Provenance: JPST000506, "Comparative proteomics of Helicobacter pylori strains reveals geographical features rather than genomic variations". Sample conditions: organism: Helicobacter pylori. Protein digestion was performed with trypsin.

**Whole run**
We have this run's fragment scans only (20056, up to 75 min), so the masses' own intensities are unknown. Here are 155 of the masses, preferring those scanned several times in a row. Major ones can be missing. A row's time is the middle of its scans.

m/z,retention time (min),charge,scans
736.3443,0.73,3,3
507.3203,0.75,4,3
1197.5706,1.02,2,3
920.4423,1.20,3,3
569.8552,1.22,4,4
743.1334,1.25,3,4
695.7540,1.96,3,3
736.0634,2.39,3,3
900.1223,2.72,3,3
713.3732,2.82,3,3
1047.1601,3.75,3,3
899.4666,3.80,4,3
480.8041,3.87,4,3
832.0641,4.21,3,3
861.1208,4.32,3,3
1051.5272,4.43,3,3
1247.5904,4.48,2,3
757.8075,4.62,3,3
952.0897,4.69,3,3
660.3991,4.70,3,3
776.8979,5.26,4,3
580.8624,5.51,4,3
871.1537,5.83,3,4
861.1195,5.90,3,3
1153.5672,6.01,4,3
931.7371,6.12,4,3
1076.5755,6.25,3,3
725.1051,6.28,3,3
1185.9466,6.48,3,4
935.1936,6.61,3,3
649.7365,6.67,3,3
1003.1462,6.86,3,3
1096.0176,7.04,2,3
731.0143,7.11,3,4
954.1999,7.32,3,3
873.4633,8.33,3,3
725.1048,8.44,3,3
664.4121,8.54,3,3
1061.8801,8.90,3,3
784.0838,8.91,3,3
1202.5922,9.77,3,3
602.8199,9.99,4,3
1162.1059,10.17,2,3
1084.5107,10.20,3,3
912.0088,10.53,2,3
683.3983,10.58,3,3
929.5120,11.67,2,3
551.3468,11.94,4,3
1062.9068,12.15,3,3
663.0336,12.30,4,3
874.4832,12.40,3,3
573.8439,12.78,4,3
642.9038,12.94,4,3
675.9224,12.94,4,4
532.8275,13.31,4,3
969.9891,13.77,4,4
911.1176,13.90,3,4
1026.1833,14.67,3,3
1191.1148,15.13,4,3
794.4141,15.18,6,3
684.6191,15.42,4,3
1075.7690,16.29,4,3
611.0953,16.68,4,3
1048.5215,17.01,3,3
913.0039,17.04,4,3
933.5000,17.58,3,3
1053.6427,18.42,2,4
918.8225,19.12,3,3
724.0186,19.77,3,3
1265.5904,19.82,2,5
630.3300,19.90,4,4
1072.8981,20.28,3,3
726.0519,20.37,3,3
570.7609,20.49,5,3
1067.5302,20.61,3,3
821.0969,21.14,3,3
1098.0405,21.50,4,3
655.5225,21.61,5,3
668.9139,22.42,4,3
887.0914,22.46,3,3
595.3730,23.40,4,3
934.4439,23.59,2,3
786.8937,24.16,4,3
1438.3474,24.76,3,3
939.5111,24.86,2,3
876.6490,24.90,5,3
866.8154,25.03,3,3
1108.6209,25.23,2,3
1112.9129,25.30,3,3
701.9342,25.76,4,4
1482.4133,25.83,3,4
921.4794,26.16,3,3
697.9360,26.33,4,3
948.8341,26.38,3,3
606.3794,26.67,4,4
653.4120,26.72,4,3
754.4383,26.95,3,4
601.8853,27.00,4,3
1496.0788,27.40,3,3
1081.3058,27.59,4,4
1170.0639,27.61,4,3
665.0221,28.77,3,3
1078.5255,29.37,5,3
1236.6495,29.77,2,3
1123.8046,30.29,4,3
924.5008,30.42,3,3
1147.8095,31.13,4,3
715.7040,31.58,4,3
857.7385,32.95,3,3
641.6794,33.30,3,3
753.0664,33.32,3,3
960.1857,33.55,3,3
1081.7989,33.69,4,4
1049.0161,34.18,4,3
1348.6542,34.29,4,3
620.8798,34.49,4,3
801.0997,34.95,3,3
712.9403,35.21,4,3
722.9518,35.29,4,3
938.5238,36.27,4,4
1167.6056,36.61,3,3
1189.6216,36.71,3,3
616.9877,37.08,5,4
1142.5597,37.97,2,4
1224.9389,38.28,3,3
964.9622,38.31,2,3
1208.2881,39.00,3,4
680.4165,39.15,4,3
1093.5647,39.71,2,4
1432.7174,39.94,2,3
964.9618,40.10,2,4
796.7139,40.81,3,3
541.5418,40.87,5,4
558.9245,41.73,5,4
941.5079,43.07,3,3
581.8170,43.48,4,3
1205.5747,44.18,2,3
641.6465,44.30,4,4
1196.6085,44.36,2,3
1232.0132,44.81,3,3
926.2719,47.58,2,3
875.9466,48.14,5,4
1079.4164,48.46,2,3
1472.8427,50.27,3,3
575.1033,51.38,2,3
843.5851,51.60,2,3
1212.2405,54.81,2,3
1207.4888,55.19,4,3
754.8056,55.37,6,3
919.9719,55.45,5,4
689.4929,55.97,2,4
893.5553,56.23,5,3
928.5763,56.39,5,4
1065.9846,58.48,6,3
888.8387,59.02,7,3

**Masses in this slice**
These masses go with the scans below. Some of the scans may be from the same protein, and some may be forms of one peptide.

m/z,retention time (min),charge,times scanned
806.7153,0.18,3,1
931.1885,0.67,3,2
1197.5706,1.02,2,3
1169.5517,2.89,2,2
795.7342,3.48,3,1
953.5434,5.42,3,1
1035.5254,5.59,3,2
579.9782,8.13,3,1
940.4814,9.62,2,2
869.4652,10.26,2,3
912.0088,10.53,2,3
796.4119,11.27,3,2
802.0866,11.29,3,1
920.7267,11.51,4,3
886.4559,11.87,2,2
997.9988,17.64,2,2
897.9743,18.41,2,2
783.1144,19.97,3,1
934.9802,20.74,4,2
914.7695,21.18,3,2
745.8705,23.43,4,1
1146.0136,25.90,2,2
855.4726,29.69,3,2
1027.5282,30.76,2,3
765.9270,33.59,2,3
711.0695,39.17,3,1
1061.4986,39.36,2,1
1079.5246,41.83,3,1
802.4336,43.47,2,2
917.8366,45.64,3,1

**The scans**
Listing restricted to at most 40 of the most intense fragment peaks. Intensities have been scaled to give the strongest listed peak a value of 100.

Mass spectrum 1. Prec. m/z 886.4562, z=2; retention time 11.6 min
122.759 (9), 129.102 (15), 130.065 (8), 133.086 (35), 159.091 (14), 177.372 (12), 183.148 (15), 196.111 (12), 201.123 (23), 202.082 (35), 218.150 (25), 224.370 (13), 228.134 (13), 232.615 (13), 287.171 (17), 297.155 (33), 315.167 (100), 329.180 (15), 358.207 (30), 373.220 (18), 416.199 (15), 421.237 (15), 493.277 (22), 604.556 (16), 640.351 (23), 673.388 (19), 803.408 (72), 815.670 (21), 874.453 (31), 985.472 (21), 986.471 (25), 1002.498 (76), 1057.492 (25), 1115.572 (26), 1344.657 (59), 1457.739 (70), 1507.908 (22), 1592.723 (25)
Possible identities:
- NSLIDNIQAYFFQAK [50%]
- NSLLDNIQAYFFQAK [50%]
Leucine and isoleucine cannot be told apart here.
Assigned peaks (best match): 129.102 [y1-H2O] | 201.123 [y2-NH3] | 202.082 [b2] | 218.150 [y2] | 228.134 [int NI] | 287.171 [a3] | 297.155 [b3-H2O] | 315.167 [b3] | 329.180 [y3-NH3] | 493.277 [y4] | 640.351 [y5] | 803.408 [y6] | 874.453 [y7] | 985.472 [y8-NH3] | 986.471 [y8-NH3+i] | 1002.498 [y8] | 1344.657 [y11] | 1457.739 [y12]

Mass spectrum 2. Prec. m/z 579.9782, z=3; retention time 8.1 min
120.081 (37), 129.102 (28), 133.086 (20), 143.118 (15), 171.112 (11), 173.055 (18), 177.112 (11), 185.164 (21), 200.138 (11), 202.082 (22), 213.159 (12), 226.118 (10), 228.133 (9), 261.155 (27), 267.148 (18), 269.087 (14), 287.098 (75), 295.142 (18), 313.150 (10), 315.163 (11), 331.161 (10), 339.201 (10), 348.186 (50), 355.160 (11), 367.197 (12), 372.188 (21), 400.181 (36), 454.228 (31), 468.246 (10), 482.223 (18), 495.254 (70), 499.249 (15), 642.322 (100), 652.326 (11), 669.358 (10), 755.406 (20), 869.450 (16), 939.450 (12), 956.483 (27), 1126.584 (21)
Possible identities:
- DGNLVIGLSNIFFSNK [99%]
Assigned peaks: 120.081 [imm(F)] | 129.102 [y1-H2O] | 143.118 [int IG-CO] | 171.112 [int IG] | 173.055 [b2] | 185.164 [int LV-CO] | 200.138 [int NL-CO] | 202.082 [int SN] | 213.159 [int LV] | 228.133 [int NL] | 261.155 [y2] | 267.148 [int FF-CO] | 269.087 [b3-H2O] | 287.098 [b3] | 295.142 [int FF] | 313.150 [y5-NH3^2] | 315.163 [int LSN] | 331.161 [y3-NH3] | 348.186 [y3] | 372.188 [a4] | 400.181 [b4] | 482.223 [b5-NH3] | 495.254 [y4] | 499.249 [b5] | 642.322 [y5] | 652.326 [b7-NH3] | 669.358 [b7] | 755.406 [y6] | 869.450 [y7] | 939.450 [y8-NH3] | 956.483 [y8] | 1126.584 [y10]

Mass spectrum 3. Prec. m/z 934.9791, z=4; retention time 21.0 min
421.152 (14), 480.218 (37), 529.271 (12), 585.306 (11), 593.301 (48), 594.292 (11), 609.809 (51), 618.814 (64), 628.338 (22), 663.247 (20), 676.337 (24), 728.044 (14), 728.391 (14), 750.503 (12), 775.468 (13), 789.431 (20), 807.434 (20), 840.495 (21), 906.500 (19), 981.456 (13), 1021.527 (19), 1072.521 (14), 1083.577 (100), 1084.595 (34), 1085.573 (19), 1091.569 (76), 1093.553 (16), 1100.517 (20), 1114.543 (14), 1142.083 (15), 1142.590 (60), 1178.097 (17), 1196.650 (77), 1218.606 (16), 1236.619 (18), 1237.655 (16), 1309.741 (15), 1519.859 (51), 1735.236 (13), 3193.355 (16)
Possible identities:
- DH[Carbamidomethyl]GLLTIVDNTFATPYC[Carbamidomethyl]QNPLLLGADIVVHSGTK [25%]
- [Carbamidomethyl]-DHGLLTIVDNTFATPYC[Carbamidomethyl]QNPLLLGADIVVHSGTK [5%]
- D[Carbamidomethyl]HGLLTIVDNTFATPYC[Carbamidomethyl]QNPLLLGADIVVHSGTK [5%]
Same sequence; the site is what is uncertain.
Assigned peaks (best match): 421.152 [int PYC[Carbamidomethyl]] | 480.218 [b4] | 529.271 [y5] | 593.301 [b5] | 609.809 [b11-H2O^2] | 618.814 [b11^2] | 628.338 [y6] | 676.337 [b6-H2O] | 728.044 [y20^3] | 789.431 [b7-H2O] | 807.434 [b7] | 840.495 [y8] | 906.500 [b8] | 1021.527 [b9] | 1083.577 [y11] | 1091.569 [y20^2] | 1100.517 [b19-H2O^2] | 1142.083 [y21^2] | 1196.650 [y12] | 1218.606 [b11-H2O] | 1236.619 [b11] | 1309.741 [y13] | 1519.859 [y15]

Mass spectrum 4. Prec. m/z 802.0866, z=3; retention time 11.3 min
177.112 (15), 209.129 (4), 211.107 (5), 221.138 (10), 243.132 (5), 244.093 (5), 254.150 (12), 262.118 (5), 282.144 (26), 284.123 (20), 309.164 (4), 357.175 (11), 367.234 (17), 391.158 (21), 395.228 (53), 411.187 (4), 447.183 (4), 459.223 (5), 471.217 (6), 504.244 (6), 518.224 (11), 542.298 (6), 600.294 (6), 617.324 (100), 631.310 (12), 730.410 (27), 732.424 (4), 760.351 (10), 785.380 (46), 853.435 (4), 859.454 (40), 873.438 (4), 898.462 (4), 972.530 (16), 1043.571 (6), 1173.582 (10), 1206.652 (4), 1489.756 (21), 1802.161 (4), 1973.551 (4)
Possible identities:
- LNAIFNEIPADYAIELPSTNAK [90%]
Assigned peaks: 211.107 [b2-NH3] | 243.132 [int EI] | 244.093 [int NE] | 262.118 [int FN] | 282.144 [b3-NH3] | 284.123 [int PAD] | 309.164 [y6^2] | 357.175 [int NEI] | 391.158 [int FNE] | 395.228 [b4-NH3] | 471.217 [int PSTNA] | 504.244 [int IFNE] | 518.224 [int PADYA] | 542.298 [b5-NH3] | 600.294 [y6-NH3] | 617.324 [y6] | 631.310 [int PADYAI] | 730.410 [y7] | 785.380 [b7-NH3] | 859.454 [y8] | 898.462 [b8-NH3] | 972.530 [y9] | 1043.571 [y10] | 1206.652 [y11] | 1489.756 [y14]

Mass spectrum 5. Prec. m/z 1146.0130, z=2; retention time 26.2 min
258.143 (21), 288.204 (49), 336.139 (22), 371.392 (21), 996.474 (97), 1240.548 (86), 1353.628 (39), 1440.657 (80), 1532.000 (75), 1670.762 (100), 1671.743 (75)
Possible identities:
- GFMADVTESLEDGEYLMDIR [90%]
Assigned peaks: 288.204 [y2] | 336.139 [b3] | 996.474 [y8] | 1240.548 [y10] | 1353.628 [y11] | 1440.657 [y12] | 1670.762 [y14]

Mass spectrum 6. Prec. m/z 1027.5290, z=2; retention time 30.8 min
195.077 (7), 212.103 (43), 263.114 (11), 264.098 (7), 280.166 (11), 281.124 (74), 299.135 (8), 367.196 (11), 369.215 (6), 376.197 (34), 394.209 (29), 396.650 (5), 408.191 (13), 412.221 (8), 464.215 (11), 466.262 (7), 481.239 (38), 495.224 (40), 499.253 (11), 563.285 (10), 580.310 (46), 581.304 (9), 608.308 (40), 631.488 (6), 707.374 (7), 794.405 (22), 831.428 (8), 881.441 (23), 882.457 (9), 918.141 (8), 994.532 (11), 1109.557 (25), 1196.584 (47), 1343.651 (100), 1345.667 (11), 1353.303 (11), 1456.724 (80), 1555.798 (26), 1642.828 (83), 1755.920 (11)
Possible identities:
- NPSISVIFSDLSSVLSC[Carbamidomethyl]TK [99%]
Assigned peaks: 195.077 [b2-NH3] | 212.103 [b2] | 281.124 [b3-H2O] | 299.135 [b3] | 394.209 [b4-H2O] | 408.191 [y3] | 412.221 [b4] | 481.239 [b5-H2O] | 495.224 [y4] | 499.253 [b5] | 580.310 [b6-H2O] | 608.308 [y5] | 707.374 [y6] | 794.405 [y7] | 881.441 [y8] | 994.532 [y9] | 1109.557 [y10] | 1196.584 [y11] | 1343.651 [y12] | 1456.724 [y13] | 1555.798 [y14] | 1642.828 [y15] | 1755.920 [y16]

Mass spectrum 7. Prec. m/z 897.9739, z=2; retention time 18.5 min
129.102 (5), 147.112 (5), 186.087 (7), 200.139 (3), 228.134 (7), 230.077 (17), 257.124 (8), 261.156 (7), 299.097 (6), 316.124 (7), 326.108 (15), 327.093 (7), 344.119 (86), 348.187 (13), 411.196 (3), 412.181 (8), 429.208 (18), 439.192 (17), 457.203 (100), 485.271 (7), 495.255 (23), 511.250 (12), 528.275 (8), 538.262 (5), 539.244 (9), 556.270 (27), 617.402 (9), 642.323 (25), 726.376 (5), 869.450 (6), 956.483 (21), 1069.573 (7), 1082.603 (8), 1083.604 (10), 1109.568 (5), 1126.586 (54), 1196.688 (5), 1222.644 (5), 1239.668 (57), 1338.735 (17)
Possible identities:
- D[Carbamidomethyl]GNLVIGLSNIFFSNK [40%]
- [Carbamidomethyl]-DGNLVIGLSNIFFSNK [25%]
Same sequence; the site is what is uncertain.
Assigned peaks (best match): 129.102 [y1-H2O] | 147.112 [y1] | 200.139 [int NL-CO] | 228.134 [int NL] | 230.077 [b2] | 261.156 [y2] | 316.124 [a3] | 326.108 [b3-H2O] | 327.093 [b3-NH3] | 344.119 [b3] | 348.187 [y3] | 429.208 [a4] | 439.192 [b4-H2O] | 457.203 [b4] | 495.255 [y4] | 528.275 [a5] | 538.262 [b5-H2O] | 539.244 [b5-NH3] | 556.270 [b5] | 642.323 [y5] | 726.376 [b7] | 869.450 [y7] | 956.483 [y8] | 1069.573 [y9] | 1109.568 [y10-NH3] | 1126.586 [y10] | 1222.644 [y11-NH3] | 1239.668 [y11] | 1338.735 [y12]

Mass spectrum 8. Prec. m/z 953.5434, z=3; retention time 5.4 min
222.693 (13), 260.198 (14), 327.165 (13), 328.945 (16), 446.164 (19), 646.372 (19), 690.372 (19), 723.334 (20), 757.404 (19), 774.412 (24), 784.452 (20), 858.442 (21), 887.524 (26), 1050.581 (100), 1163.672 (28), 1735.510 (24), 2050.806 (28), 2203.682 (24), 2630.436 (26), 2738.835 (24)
Possible identities:
- MAFNLIVKPLIEPSAAIYLQGLTDLK [60%]
Assigned peaks: 260.198 [y2] | 327.165 [int PSAA] | 646.372 [y6] | 690.372 [b6] | 757.404 [y7-NH3] | 887.524 [y8] | 1050.581 [y9] | 1163.672 [y10]

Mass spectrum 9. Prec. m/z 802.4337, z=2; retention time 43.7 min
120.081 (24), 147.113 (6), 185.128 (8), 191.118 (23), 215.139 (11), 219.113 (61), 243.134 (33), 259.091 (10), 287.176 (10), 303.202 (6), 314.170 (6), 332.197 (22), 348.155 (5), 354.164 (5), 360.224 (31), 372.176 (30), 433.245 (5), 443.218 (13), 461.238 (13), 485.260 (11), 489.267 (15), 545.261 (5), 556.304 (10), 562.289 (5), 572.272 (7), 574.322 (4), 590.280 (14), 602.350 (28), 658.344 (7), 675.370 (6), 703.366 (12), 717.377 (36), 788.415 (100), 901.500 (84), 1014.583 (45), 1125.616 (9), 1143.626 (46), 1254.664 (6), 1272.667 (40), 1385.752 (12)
Possible identities:
- FALEELIADLEGGVK [99%]
Assigned peaks: 120.081 [imm(F)] | 147.113 [y1] | 185.128 [int AL] | 191.118 [a2] | 215.139 [int LE-CO] | 219.113 [b2] | 243.134 [int LE] | 259.091 [int EE] | 303.202 [y3] | 314.170 [int ALE] | 332.197 [b3] | 354.164 [int LEE-H2O] | 360.224 [y4] | 372.176 [int LEE] | 433.245 [a4] | 461.238 [b4] | 485.260 [int LEEL] | 489.267 [y5] | 562.289 [a5] | 572.272 [b5-H2O] | 590.280 [b5] | 602.350 [y6] | 675.370 [a6] | 703.366 [b6] | 717.377 [y7] | 788.415 [y8] | 901.500 [y9] | 1014.583 [y10] | 1125.616 [y11-H2O] | 1143.626 [y11] | 1254.664 [y12-H2O] | 1272.667 [y12] | 1385.752 [y13]

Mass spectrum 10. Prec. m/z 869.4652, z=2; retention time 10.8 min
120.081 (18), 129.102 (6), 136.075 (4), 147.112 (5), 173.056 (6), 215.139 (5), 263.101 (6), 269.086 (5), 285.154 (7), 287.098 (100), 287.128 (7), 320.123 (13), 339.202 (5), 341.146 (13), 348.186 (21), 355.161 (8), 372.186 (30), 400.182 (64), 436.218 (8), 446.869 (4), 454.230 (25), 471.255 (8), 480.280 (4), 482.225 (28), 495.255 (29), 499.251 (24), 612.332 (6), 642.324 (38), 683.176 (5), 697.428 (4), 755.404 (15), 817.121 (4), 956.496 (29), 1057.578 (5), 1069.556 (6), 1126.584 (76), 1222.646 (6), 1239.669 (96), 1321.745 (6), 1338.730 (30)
Same neutral mass as scan 2, at another charge, but 3 min later. Recurring here: that scan's b4, b5, y3, y4, y5, y6, y8 and y10.
Possible identities:
- DGNLVIGLSNIFFSNK [99%]
Assigned peaks: 120.081 [imm(F)] | 129.102 [y1-H2O] | 147.112 [y1] | 173.056 [b2] | 269.086 [b3-H2O] | 285.154 [int GNL] | 287.098 [b3] | 348.186 [y3] | 372.186 [a4] | 400.182 [b4] | 471.255 [a5] | 482.225 [b5-NH3] | 495.255 [y4] | 499.251 [b5] | 612.332 [b6] | 642.324 [y5] | 755.404 [y6] | 956.496 [y8] | 1069.556 [y9] | 1126.584 [y10] | 1222.646 [y11-NH3] | 1239.669 [y11] | 1338.730 [y12]

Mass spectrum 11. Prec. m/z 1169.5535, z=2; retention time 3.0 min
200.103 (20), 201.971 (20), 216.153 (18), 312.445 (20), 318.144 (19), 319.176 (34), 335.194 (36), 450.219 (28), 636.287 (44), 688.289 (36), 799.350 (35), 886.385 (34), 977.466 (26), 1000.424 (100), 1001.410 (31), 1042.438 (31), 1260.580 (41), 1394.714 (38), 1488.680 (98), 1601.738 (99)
Possible identities:
- GAAFYQVINNFINSYGQ[Deamidated]DTSK [95%]
Assigned peaks: 200.103 [b3] | 335.194 [y3] | 450.219 [y4] | 636.287 [y6] | 799.350 [y7] | 886.385 [y8] | 1000.424 [y9] | 1260.580 [y11] | 1488.680 [y13] | 1601.738 [y14]

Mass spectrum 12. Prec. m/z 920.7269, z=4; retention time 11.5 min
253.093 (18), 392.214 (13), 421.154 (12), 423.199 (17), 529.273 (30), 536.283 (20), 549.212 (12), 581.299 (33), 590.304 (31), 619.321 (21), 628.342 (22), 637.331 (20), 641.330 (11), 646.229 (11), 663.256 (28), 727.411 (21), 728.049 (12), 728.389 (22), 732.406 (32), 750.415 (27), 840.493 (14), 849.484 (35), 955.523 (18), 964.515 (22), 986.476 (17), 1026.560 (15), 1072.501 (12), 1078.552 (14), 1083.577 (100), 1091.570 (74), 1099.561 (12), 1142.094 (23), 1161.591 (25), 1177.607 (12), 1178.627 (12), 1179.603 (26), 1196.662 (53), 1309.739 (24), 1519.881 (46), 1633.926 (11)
Possible identities:
- DHGLLTIVDNTFATPYC[Carbamidomethyl]QNPLLLGADIVVHSGTK [99%]
Assigned peaks: 253.093 [b2] | 392.214 [y4] | 421.154 [int PYC[Carbamidomethyl]] | 423.199 [b4] | 529.273 [y5] | 536.283 [b5] | 549.212 [int PYC[Carbamidomethyl]Q] | 581.299 [b11-H2O^2] | 590.304 [b11^2] | 619.321 [b6-H2O] | 628.342 [y6] | 637.331 [b6] | 663.256 [int PYC[Carbamidomethyl]QN] | 727.411 [y7] | 728.049 [y20^3] | 728.389 [y20^3+i] | 732.406 [b7-H2O] | 750.415 [b7] | 840.493 [y8] | 849.484 [b8] | 955.523 [y9] | 964.515 [b9] | 1026.560 [y10] | 1072.501 [b19-NH3^2] | 1078.552 [b10] | 1083.577 [y11] | 1091.570 [y20^2] | 1142.094 [y21^2] | 1161.591 [b11-H2O] | 1177.607 [y22^2] | 1179.603 [b11] | 1196.662 [y12] | 1309.739 [y13] | 1519.881 [y15] | 1633.926 [y16]

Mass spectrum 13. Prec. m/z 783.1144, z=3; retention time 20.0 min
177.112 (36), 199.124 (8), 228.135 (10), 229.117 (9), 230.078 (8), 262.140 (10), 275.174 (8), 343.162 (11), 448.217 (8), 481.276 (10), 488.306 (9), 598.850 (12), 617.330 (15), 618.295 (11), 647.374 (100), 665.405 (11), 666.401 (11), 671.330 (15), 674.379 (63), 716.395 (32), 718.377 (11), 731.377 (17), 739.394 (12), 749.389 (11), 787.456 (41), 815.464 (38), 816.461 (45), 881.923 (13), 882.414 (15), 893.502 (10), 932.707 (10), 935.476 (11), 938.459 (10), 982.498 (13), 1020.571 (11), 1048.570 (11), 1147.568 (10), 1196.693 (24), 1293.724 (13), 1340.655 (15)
Possible identities:
- DLQNFLIPIPPLEIQQEIVK [75%]
- DLQNFLIPIPPIEIQQEIVK [15%]
Leucine and isoleucine cannot be told apart here.
Assigned peaks (best match): 229.117 [b2] | 488.306 [y4] | 598.850 [y10^2] | 618.295 [b5] | 647.374 [y11^2] | 731.377 [b6] | 1196.693 [y10] | 1293.724 [y11]

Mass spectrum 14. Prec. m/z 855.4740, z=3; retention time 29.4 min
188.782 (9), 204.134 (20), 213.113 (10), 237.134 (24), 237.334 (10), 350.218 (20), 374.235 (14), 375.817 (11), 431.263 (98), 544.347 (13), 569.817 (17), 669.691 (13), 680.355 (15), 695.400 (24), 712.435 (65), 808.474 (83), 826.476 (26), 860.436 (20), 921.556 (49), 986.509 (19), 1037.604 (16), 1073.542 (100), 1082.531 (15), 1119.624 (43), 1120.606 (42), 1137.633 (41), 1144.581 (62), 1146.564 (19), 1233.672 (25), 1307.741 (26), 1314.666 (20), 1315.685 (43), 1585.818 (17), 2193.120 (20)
Possible identities:
- VHLITMLIDTIGLASC[Carbamidomethyl]NPAIGGLGK [99%]
Assigned peaks: 204.134 [y2] | 237.134 [b2] | 350.218 [b3] | 374.235 [y4] | 431.263 [y5] | 544.347 [y6] | 695.400 [b6] | 712.435 [y8] | 808.474 [b7] | 826.476 [y9] | 921.556 [b8] | 986.509 [y10] | 1073.542 [y11] | 1119.624 [b10-H2O] | 1137.633 [b10] | 1144.581 [y12] | 1307.741 [b12] | 1314.666 [y14]

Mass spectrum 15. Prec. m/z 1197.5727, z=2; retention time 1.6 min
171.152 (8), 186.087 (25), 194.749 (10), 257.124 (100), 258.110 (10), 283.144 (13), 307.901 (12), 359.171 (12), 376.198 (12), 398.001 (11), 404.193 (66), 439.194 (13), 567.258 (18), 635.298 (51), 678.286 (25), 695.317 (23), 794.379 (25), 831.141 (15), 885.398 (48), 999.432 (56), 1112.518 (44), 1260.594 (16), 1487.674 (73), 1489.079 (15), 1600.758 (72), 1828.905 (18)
Possible identities:
- [Carbamidomethyl]-GAAFYQVINNFINSYGQDTSK [70%]
Assigned peaks: 186.087 [b2] | 257.124 [b3] | 376.198 [a4] | 404.193 [b4] | 439.194 [int FYQ] | 567.258 [b5] | 635.298 [y6] | 678.286 [b6-NH3] | 695.317 [b6] | 794.379 [b7] | 885.398 [y8] | 999.432 [y9] | 1112.518 [y10] | 1487.674 [y13] | 1600.758 [y14]

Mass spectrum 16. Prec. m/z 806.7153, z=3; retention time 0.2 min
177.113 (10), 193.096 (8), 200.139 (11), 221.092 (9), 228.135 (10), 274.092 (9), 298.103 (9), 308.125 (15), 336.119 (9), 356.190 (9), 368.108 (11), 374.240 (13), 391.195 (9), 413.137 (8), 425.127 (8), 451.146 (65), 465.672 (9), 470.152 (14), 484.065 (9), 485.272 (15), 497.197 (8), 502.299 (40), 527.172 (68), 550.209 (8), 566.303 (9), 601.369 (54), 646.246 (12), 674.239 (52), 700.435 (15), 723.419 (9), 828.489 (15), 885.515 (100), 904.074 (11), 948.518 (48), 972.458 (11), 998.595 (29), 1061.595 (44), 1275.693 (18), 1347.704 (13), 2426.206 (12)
Possible identities: no reliable match

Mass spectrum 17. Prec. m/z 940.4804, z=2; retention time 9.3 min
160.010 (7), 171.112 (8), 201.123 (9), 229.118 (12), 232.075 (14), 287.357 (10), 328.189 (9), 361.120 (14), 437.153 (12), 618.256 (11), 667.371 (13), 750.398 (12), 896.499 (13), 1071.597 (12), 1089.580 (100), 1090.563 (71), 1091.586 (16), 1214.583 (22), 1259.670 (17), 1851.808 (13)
Possible identities:
- AC[Carbamidomethyl]EFLGIPLEVLDFQ[Deamidated]K [80%]
Assigned peaks: 232.075 [b2] | 328.189 [int VLD] | 361.120 [b3] | 750.398 [y6] | 1089.580 [y9] | 1259.670 [y11]

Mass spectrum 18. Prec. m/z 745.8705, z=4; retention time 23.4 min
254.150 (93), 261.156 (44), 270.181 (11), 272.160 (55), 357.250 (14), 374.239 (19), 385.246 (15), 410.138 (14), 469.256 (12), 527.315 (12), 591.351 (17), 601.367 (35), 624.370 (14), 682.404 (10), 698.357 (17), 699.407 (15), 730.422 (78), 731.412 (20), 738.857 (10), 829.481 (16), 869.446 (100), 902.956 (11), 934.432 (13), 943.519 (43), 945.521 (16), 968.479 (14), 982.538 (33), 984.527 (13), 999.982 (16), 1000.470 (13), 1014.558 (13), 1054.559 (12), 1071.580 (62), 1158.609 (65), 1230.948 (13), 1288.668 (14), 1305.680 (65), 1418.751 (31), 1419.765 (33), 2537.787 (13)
Possible identities:
- ELRDALNGIMDYLQESVGTHM[Oxidation]PSIFK [55%]
Assigned peaks: 591.351 [y5] | 738.857 [y13^2] | 869.446 [b8] | 934.432 [y16^2] | 982.538 [b9] | 999.982 [y17^2]

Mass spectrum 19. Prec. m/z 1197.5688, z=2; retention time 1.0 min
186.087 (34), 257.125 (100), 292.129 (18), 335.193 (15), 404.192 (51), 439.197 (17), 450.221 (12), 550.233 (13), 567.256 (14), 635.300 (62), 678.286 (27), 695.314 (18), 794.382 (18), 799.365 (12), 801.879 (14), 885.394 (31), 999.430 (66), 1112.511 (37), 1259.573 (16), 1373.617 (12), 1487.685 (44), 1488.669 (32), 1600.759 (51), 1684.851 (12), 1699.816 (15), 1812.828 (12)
Possible identities:
- [Carbamidomethyl]-GAAFYQVINNFINSYGQDTSK [70%]
Assigned peaks: 186.087 [b2] | 257.125 [b3] | 292.129 [int YQ] | 335.193 [y3] | 404.192 [b4] | 439.197 [int FYQ] | 450.221 [y4] | 567.256 [b5] | 635.300 [y6] | 678.286 [b6-NH3] | 695.314 [b6] | 794.382 [b7] | 885.394 [y8] | 999.430 [y9] | 1112.511 [y10] | 1373.617 [y12] | 1487.685 [y13] | 1600.759 [y14] | 1699.816 [y15]

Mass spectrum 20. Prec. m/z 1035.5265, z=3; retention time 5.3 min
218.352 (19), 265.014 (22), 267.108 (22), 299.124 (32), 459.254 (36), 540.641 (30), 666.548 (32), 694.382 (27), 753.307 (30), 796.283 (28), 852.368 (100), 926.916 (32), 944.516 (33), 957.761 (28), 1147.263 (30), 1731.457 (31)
Possible identities:
- EHDELEVIDTPLEVDLEIAHLAYIEAK [60%]
Assigned peaks: 267.108 [b2] | 694.382 [y6] | 753.307 [b6] | 852.368 [b7] | 944.516 [y8]

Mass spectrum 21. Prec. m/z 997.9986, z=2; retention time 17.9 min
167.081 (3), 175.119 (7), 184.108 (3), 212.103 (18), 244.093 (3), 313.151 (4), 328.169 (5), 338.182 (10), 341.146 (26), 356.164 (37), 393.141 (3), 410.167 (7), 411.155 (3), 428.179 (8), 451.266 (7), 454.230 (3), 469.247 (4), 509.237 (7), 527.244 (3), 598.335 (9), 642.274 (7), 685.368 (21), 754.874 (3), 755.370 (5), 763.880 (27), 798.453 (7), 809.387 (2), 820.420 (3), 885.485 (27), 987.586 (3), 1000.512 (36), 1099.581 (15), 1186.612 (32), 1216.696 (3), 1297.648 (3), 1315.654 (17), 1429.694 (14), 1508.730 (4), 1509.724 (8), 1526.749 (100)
Possible identities:
- C[Pyro-carbamidomethyl]VLLPNESVDSLSFLYR [70%]
Assigned peaks: 175.119 [y1] | 184.108 [int PN-CO] | 212.103 [int PN] | 244.093 [int NE] | 328.169 [a3] | 338.182 [y2] | 341.146 [int PNE] | 356.164 [b3] | 428.179 [int PNES] | 451.266 [y3] | 454.230 [int LPNE] | 469.247 [b4] | 527.244 [int PNESV] | 598.335 [y4] | 642.274 [int PNESVD] | 685.368 [y5] | 754.874 [y13-H2O^2] | 755.370 [y13-NH3^2] | 763.880 [y13^2] | 798.453 [y6] | 809.387 [b7] | 820.420 [y14^2] | 885.485 [y7] | 1000.512 [y8] | 1099.581 [y9] | 1186.612 [y10] | 1297.648 [y11-H2O] | 1315.654 [y11] | 1429.694 [y12] | 1508.730 [y13-H2O] | 1509.724 [y13-NH3] | 1526.749 [y13]

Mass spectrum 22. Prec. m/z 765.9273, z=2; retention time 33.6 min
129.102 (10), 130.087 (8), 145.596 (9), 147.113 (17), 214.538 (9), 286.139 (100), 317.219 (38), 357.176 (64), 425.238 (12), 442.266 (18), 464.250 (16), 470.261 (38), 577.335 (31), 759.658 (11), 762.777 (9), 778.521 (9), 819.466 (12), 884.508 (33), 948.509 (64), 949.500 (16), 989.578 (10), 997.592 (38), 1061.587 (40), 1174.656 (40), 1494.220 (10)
Possible identities:
- GDLALLEEIIM[Oxidation]GLK [99%]
Assigned peaks: 129.102 [y1-H2O] | 130.087 [y1-NH3] | 147.113 [y1] | 286.139 [b3] | 317.219 [y3] | 357.176 [b4] | 442.266 [a5] | 464.250 [y4] | 470.261 [b5] | 577.335 [y5] | 819.466 [y7] | 884.508 [y8-CH4SO] | 948.509 [y8] | 997.592 [y9-CH4SO] | 1061.587 [y9] | 1174.656 [y10]

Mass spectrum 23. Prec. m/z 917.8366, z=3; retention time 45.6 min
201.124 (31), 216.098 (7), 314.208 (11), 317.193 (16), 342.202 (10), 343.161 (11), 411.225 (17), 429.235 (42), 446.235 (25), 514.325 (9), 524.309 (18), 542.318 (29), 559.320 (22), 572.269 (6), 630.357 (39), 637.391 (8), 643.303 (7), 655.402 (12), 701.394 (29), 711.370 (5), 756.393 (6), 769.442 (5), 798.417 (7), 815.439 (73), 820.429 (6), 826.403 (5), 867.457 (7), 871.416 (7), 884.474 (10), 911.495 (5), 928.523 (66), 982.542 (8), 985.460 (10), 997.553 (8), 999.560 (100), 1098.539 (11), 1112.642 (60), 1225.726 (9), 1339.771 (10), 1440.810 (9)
Possible identities:
- SILDIINDIADQTNLLALNAAIEAAR [99%]
Assigned peaks: 201.124 [b2] | 216.098 [int TN] | 314.208 [b3] | 317.193 [y3] | 342.202 [int ILD] | 343.161 [int IND] | 411.225 [b4-H2O] | 429.235 [b4] | 446.235 [y4] | 514.325 [a5] | 524.309 [b5-H2O] | 542.318 [b5] | 559.320 [y5] | 630.357 [y6] | 637.391 [b6-H2O] | 655.402 [b6] | 701.394 [y7] | 769.442 [b7] | 798.417 [y8-NH3] | 815.439 [y8] | 884.474 [b8] | 911.495 [y9-NH3] | 928.523 [y9] | 997.553 [b9] | 999.560 [y10] | 1112.642 [y11] | 1225.726 [y12] | 1339.771 [y13] | 1440.810 [y14]

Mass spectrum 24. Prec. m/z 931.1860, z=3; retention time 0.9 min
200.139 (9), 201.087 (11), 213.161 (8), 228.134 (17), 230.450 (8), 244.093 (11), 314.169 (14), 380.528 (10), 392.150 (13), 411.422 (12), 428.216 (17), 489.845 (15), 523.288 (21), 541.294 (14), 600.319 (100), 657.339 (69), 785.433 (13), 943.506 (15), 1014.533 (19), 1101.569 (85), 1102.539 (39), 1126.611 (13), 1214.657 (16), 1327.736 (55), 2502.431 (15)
Possible identities:
- EALNIAQNLGLDLVLISASAK[Carbamidomethyl]PPVC[Carbamidomethyl]K [35%]
Assigned peaks: 200.139 [int LN-CO] | 201.087 [b2] | 213.161 [int LV] | 228.134 [int LN] | 314.169 [b3] | 428.216 [b4] | 523.288 [b5-H2O] | 541.294 [b5] | 600.319 [y5] | 785.433 [y6] | 943.506 [y8] | 1014.533 [y9] | 1101.569 [y10] | 1214.657 [y11] | 1327.736 [y12]

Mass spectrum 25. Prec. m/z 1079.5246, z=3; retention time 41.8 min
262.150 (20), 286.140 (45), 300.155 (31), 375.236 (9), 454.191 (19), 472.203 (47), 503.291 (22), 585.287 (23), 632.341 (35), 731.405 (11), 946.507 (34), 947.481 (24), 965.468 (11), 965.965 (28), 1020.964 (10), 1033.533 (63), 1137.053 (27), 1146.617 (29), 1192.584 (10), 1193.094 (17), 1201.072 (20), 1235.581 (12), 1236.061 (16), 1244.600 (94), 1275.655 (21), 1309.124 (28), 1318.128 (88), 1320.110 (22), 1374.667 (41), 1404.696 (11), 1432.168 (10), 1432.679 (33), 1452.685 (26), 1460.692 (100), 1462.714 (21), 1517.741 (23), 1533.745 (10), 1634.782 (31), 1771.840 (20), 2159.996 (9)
Possible identities:
- EAIGDLFSQITESAHTEEELSSKVEQLSR with an M+3 precursor [90%]
Assigned peaks: 262.150 [y2] | 375.236 [y3] | 503.291 [y4] | 632.341 [y5] | 731.405 [y6] | 946.507 [y8] | 965.468 [y17^2] | 965.965 [y17^2+i] | 1033.533 [y9] | 1137.053 [y20^2] | 1146.617 [y10] | 1192.584 [y21-NH3^2] | 1193.094 [y21-NH3^2+i] | 1201.072 [y21^2] | 1235.581 [y22-H2O^2] | 1236.061 [y22-NH3^2] | 1244.600 [y22^2] | 1275.655 [y11] | 1309.124 [y23-H2O^2] | 1318.128 [y23^2] | 1374.667 [y24^2] | 1404.696 [y12] | 1432.168 [y25^2] | 1432.679 [y25^2+i] | 1460.692 [y26^2] | 1462.714 [b14] | 1533.745 [y13] | 1634.782 [y14] | 1771.840 [y15] | 2159.996 [y19]

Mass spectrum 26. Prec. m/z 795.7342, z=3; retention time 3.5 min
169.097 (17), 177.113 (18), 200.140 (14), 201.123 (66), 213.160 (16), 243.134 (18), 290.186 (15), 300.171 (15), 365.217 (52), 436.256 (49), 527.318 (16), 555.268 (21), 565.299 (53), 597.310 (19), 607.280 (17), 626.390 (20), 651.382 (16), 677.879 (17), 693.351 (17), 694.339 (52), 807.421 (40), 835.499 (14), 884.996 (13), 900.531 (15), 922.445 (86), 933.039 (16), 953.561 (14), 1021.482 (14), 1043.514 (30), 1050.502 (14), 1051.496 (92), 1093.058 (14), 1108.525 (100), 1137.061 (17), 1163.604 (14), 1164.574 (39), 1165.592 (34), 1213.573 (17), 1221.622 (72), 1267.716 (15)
Possible identities:
- LSVGIEHEQDLLEDLEQ[Deamidated]AFAK [99%]
Assigned peaks: 200.140 [y2-H2O] | 201.123 [b2] | 243.134 [int IE] | 365.217 [y3] | 436.256 [y4] | 565.299 [y5] | 694.339 [y6] | 807.421 [y7] | 922.445 [y8] | 1043.514 [y18^2] | 1051.496 [y9] | 1108.525 [b10] | 1164.574 [y10] | 1221.622 [b11]

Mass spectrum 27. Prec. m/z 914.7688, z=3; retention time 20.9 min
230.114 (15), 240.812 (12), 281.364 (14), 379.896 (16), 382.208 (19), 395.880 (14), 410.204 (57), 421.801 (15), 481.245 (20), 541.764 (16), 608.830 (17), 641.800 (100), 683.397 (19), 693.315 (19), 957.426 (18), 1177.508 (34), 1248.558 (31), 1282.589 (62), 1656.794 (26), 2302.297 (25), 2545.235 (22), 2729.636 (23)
Possible identities:
- TPFDLLEHEAEIVAGYC[Carbamidomethyl]TEYSGLK [60%]
Assigned peaks: 541.764 [b9^2] | 641.800 [b11^2] | 957.426 [y8] | 1177.508 [y10] | 1248.558 [y11] | 1282.589 [b11]

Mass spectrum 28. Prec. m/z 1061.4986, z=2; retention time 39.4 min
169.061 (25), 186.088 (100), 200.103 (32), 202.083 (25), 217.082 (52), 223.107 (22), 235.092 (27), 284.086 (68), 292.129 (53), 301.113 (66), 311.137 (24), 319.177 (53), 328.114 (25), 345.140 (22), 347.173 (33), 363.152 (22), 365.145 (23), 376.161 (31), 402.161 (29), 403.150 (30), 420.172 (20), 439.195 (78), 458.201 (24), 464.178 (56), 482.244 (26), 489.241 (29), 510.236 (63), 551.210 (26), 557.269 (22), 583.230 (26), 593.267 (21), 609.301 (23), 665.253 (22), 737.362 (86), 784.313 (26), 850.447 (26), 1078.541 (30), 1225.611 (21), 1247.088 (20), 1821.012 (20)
Relative to scan 11, this peptide measures about 216.11 Da lighter. Recurring here: that scan's b3. Shifted by that mass: that scan's y6 to 420.172 (y4 here), y7 to 583.230 (y5 here), y9 to 784.313 (y7 here).
Possible identities:
- GAAFYQVINNFINSYGQDT [98%]
Assigned peaks: 200.103 [b3] | 217.082 [y2-H2O] | 235.092 [y2] | 301.113 [int GQD] | 319.177 [a4] | 345.140 [y3-H2O] | 347.173 [b4] | 363.152 [y3] | 365.145 [int NSY] | 376.161 [int NNF] | 402.161 [y4-H2O] | 403.150 [y4-NH3] | 420.172 [y4] | 439.195 [int FYQ] | 464.178 [int YGQD] | 482.244 [a5] | 510.236 [b5] | 583.230 [y5] | 737.362 [b7] | 784.313 [y7] | 850.447 [b8] | 1078.541 [b10] | 1225.611 [b11]

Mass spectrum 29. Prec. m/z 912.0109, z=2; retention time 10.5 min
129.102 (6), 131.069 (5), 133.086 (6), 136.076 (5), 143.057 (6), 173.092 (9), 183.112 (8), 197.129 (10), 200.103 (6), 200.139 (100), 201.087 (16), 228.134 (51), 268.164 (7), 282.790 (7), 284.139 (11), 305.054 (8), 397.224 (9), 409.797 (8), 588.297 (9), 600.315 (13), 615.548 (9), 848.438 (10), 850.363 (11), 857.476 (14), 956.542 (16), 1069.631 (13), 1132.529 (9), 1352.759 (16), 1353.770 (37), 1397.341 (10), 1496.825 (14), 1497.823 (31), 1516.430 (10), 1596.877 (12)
Possible identities:
- NIVGSPWIVYFSLSLK [90%]
Assigned peaks: 129.102 [y1-H2O] | 136.076 [imm(Y)] | 200.139 [a2] | 228.134 [b2] | 284.139 [int PW] | 397.224 [int PWI] | 857.476 [y7] | 956.542 [y8] | 1069.631 [y9] | 1352.759 [y11] | 1496.825 [y13]

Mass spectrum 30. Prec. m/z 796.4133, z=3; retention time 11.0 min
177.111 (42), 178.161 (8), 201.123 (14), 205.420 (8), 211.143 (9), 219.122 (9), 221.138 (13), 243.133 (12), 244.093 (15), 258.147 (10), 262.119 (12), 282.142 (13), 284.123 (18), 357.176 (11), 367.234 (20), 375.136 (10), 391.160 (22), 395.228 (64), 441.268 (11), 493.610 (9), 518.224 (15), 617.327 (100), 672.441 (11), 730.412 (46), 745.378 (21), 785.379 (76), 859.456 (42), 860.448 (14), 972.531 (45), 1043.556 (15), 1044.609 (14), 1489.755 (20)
Possible identities:
- LN[Ammonia-loss]AIFNEIPADYAIELPSTNAK [40%]
Assigned peaks: 201.123 [y2-NH3] | 211.143 [int IP] | 243.133 [int EI] | 244.093 [int NE] | 262.119 [int FN] | 282.142 [b3] | 284.123 [int PAD] | 357.176 [int NEI] | 367.234 [a4] | 391.160 [int FNE] | 395.228 [b4] | 518.224 [int PADYA] | 617.327 [y6] | 730.412 [y7] | 745.378 [y14^2] | 785.379 [b7] | 859.456 [y8] | 972.531 [y9] | 1043.556 [y10] | 1489.755 [y14]

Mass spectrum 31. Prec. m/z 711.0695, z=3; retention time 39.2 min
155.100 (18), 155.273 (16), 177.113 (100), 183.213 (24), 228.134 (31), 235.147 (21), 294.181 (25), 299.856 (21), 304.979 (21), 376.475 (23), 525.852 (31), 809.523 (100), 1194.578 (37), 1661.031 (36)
Possible identities:
- RALLEILKLFYENFSFK [90%]
Assigned peaks: 294.181 [y2] | 525.852 [b9^2] | 809.523 [b7] | 1194.578 [y9]

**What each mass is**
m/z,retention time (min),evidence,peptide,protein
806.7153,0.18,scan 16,unknown,-
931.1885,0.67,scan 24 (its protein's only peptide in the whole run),EALNIAQNLGLDLVLISASAK[Carbamidomethyl]PPVC[Carbamidomethyl]K (only a guess),"a variant or close relative of infC, if the peptide is right (rests on one peptide)"
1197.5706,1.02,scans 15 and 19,[Carbamidomethyl]-GAAFYQVINNFINSYGQDTSK (uncertain),"Heme transporter BhuA (A0AAD1DAA1), if the peptide is right"
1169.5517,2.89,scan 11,GAAFYQVINNFINSYGQ[Deamidated]DTSK,Heme transporter BhuA (A0AAD1DAA1)
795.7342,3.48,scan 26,LSVGIEHEQDLLEDLEQ[Deamidated]AFAK,a variant or close relative of metB
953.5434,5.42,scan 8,MAFNLIVKPLIEPSAAIYLQGLTDLK (uncertain),"DUF3971 domain-containing protein (A0A7K1P0Y6), if the peptide is right"
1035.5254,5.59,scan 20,EHDELEVIDTPLEVDLEIAHLAYIEAK (uncertain),"a variant or close relative of jhp_0985, if the peptide is right"
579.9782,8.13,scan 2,DGNLVIGLSNIFFSNK,dsbK
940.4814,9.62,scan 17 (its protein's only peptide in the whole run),AC[Carbamidomethyl]EFLGIPLEVLDFQ[Deamidated]K (uncertain),"mnmA, if the peptide is right (rests on one peptide)"
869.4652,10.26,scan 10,DGNLVIGLSNIFFSNK,dsbK
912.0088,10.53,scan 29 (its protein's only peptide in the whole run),NIVGSPWIVYFSLSLK,lepB (rests on one peptide)
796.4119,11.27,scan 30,LN[Ammonia-loss]AIFNEIPADYAIELPSTNAK (only a guess),"dsbK, if the peptide is right"
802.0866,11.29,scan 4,LNAIFNEIPADYAIELPSTNAK,dsbK
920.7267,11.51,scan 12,DHGLLTIVDNTFATPYC[Carbamidomethyl]QNPLLLGADIVVHSGTK,a variant or close relative of metB
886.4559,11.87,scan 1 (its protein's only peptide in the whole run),NSLIDNIQAYFFQAK (I or L uncertain),Rod shape-determining protein MreC (A0A2T6VFC6) (rests on one peptide)
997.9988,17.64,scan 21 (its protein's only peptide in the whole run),C[Pyro-carbamidomethyl]VLLPNESVDSLSFLYR (uncertain),"NADH-quinone oxidoreductase (A0A7G1HP99), if the peptide is right (rests on one peptide)"
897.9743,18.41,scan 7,D[Carbamidomethyl]GNLVIGLSNIFFSNK (only a guess),"dsbK, if the peptide is right"
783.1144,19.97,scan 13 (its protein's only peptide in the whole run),DLQNFLIPIPPLEIQQEIVK (I or L uncertain),Restriction endonuclease subunit S (A0ABD7CC81) (rests on one peptide)
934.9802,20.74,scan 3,DH[Carbamidomethyl]GLLTIVDNTFATPYC[Carbamidomethyl]QNPLLLGADIVVHSGTK (only a guess),"a variant or close relative of metB, if the peptide is right"
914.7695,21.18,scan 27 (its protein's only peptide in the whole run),TPFDLLEHEAEIVAGYC[Carbamidomethyl]TEYSGLK (uncertain),"nuoH, if the peptide is right (rests on one peptide)"
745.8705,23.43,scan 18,ELRDALNGIMDYLQESVGTHM[Oxidation]PSIFK (uncertain),"Methyl-accepting chemotaxis protein (A0AB74KM24), if the peptide is right"
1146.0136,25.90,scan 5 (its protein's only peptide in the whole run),GFMADVTESLEDGEYLMDIR,Chemotaxis protein CheY (A0A1A9HAR0) (rests on one peptide)
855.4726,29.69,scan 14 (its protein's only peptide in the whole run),VHLITMLIDTIGLASC[Carbamidomethyl]NPAIGGLGK,mnmG (rests on one peptide)
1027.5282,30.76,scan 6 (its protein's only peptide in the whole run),NPSISVIFSDLSSVLSC[Carbamidomethyl]TK,a variant or close relative of Protein hydE (A0A7K1P1W0) (rests on one peptide)
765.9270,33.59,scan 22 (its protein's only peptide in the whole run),GDLALLEEIIM[Oxidation]GLK,ATP F0F1 synthase subunit delta (A0ABD6QZ29) (rests on one peptide)
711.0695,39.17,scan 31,RALLEILKLFYENFSFK,Beta sliding clamp (A0AAE7AR84)
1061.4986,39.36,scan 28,GAAFYQVINNFINSYGQDT,Heme transporter BhuA (A0AAD1DAA1)
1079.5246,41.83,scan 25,EAIGDLFSQITESAHTEEELSSKVEQLSR with an M+3 precursor,a variant or close relative of Chemotaxis protein (A0AAE5U7Q5)
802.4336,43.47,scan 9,FALEELIADLEGGVK,metB
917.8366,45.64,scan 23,SILDIINDIADQTNLLALNAAIEAAR,Chemotaxis protein (A0AAE5U7Q5)

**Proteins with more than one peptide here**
- Scans 2, 4 and 10: 2 peptides of Protein disulfide-isomerase DsbK (dsbK, A0A7K1NYD7). These scans cover residues 82-97 and 124-145 of its 265 residues. Scans 7 and 30 may belong here too.
- Scans 9, 12 and 26: 3 peptides of Cystathionine gamma-synthase (metB, Q9ZMW7) or of its close relatives. Scan 3 may belong here too.
- Scans 11 and 28: 2 peptides of Heme transporter BhuA (bhuA_1, A0AAD1DAA1). These scans cover residues 654-674 of its 863 residues. Scans 15 and 19 may belong here too.
- Scans 23 and 25: 2 peptides of Chemotaxis protein (BB406_02945, A0AAE5U7Q5) or of its close relatives.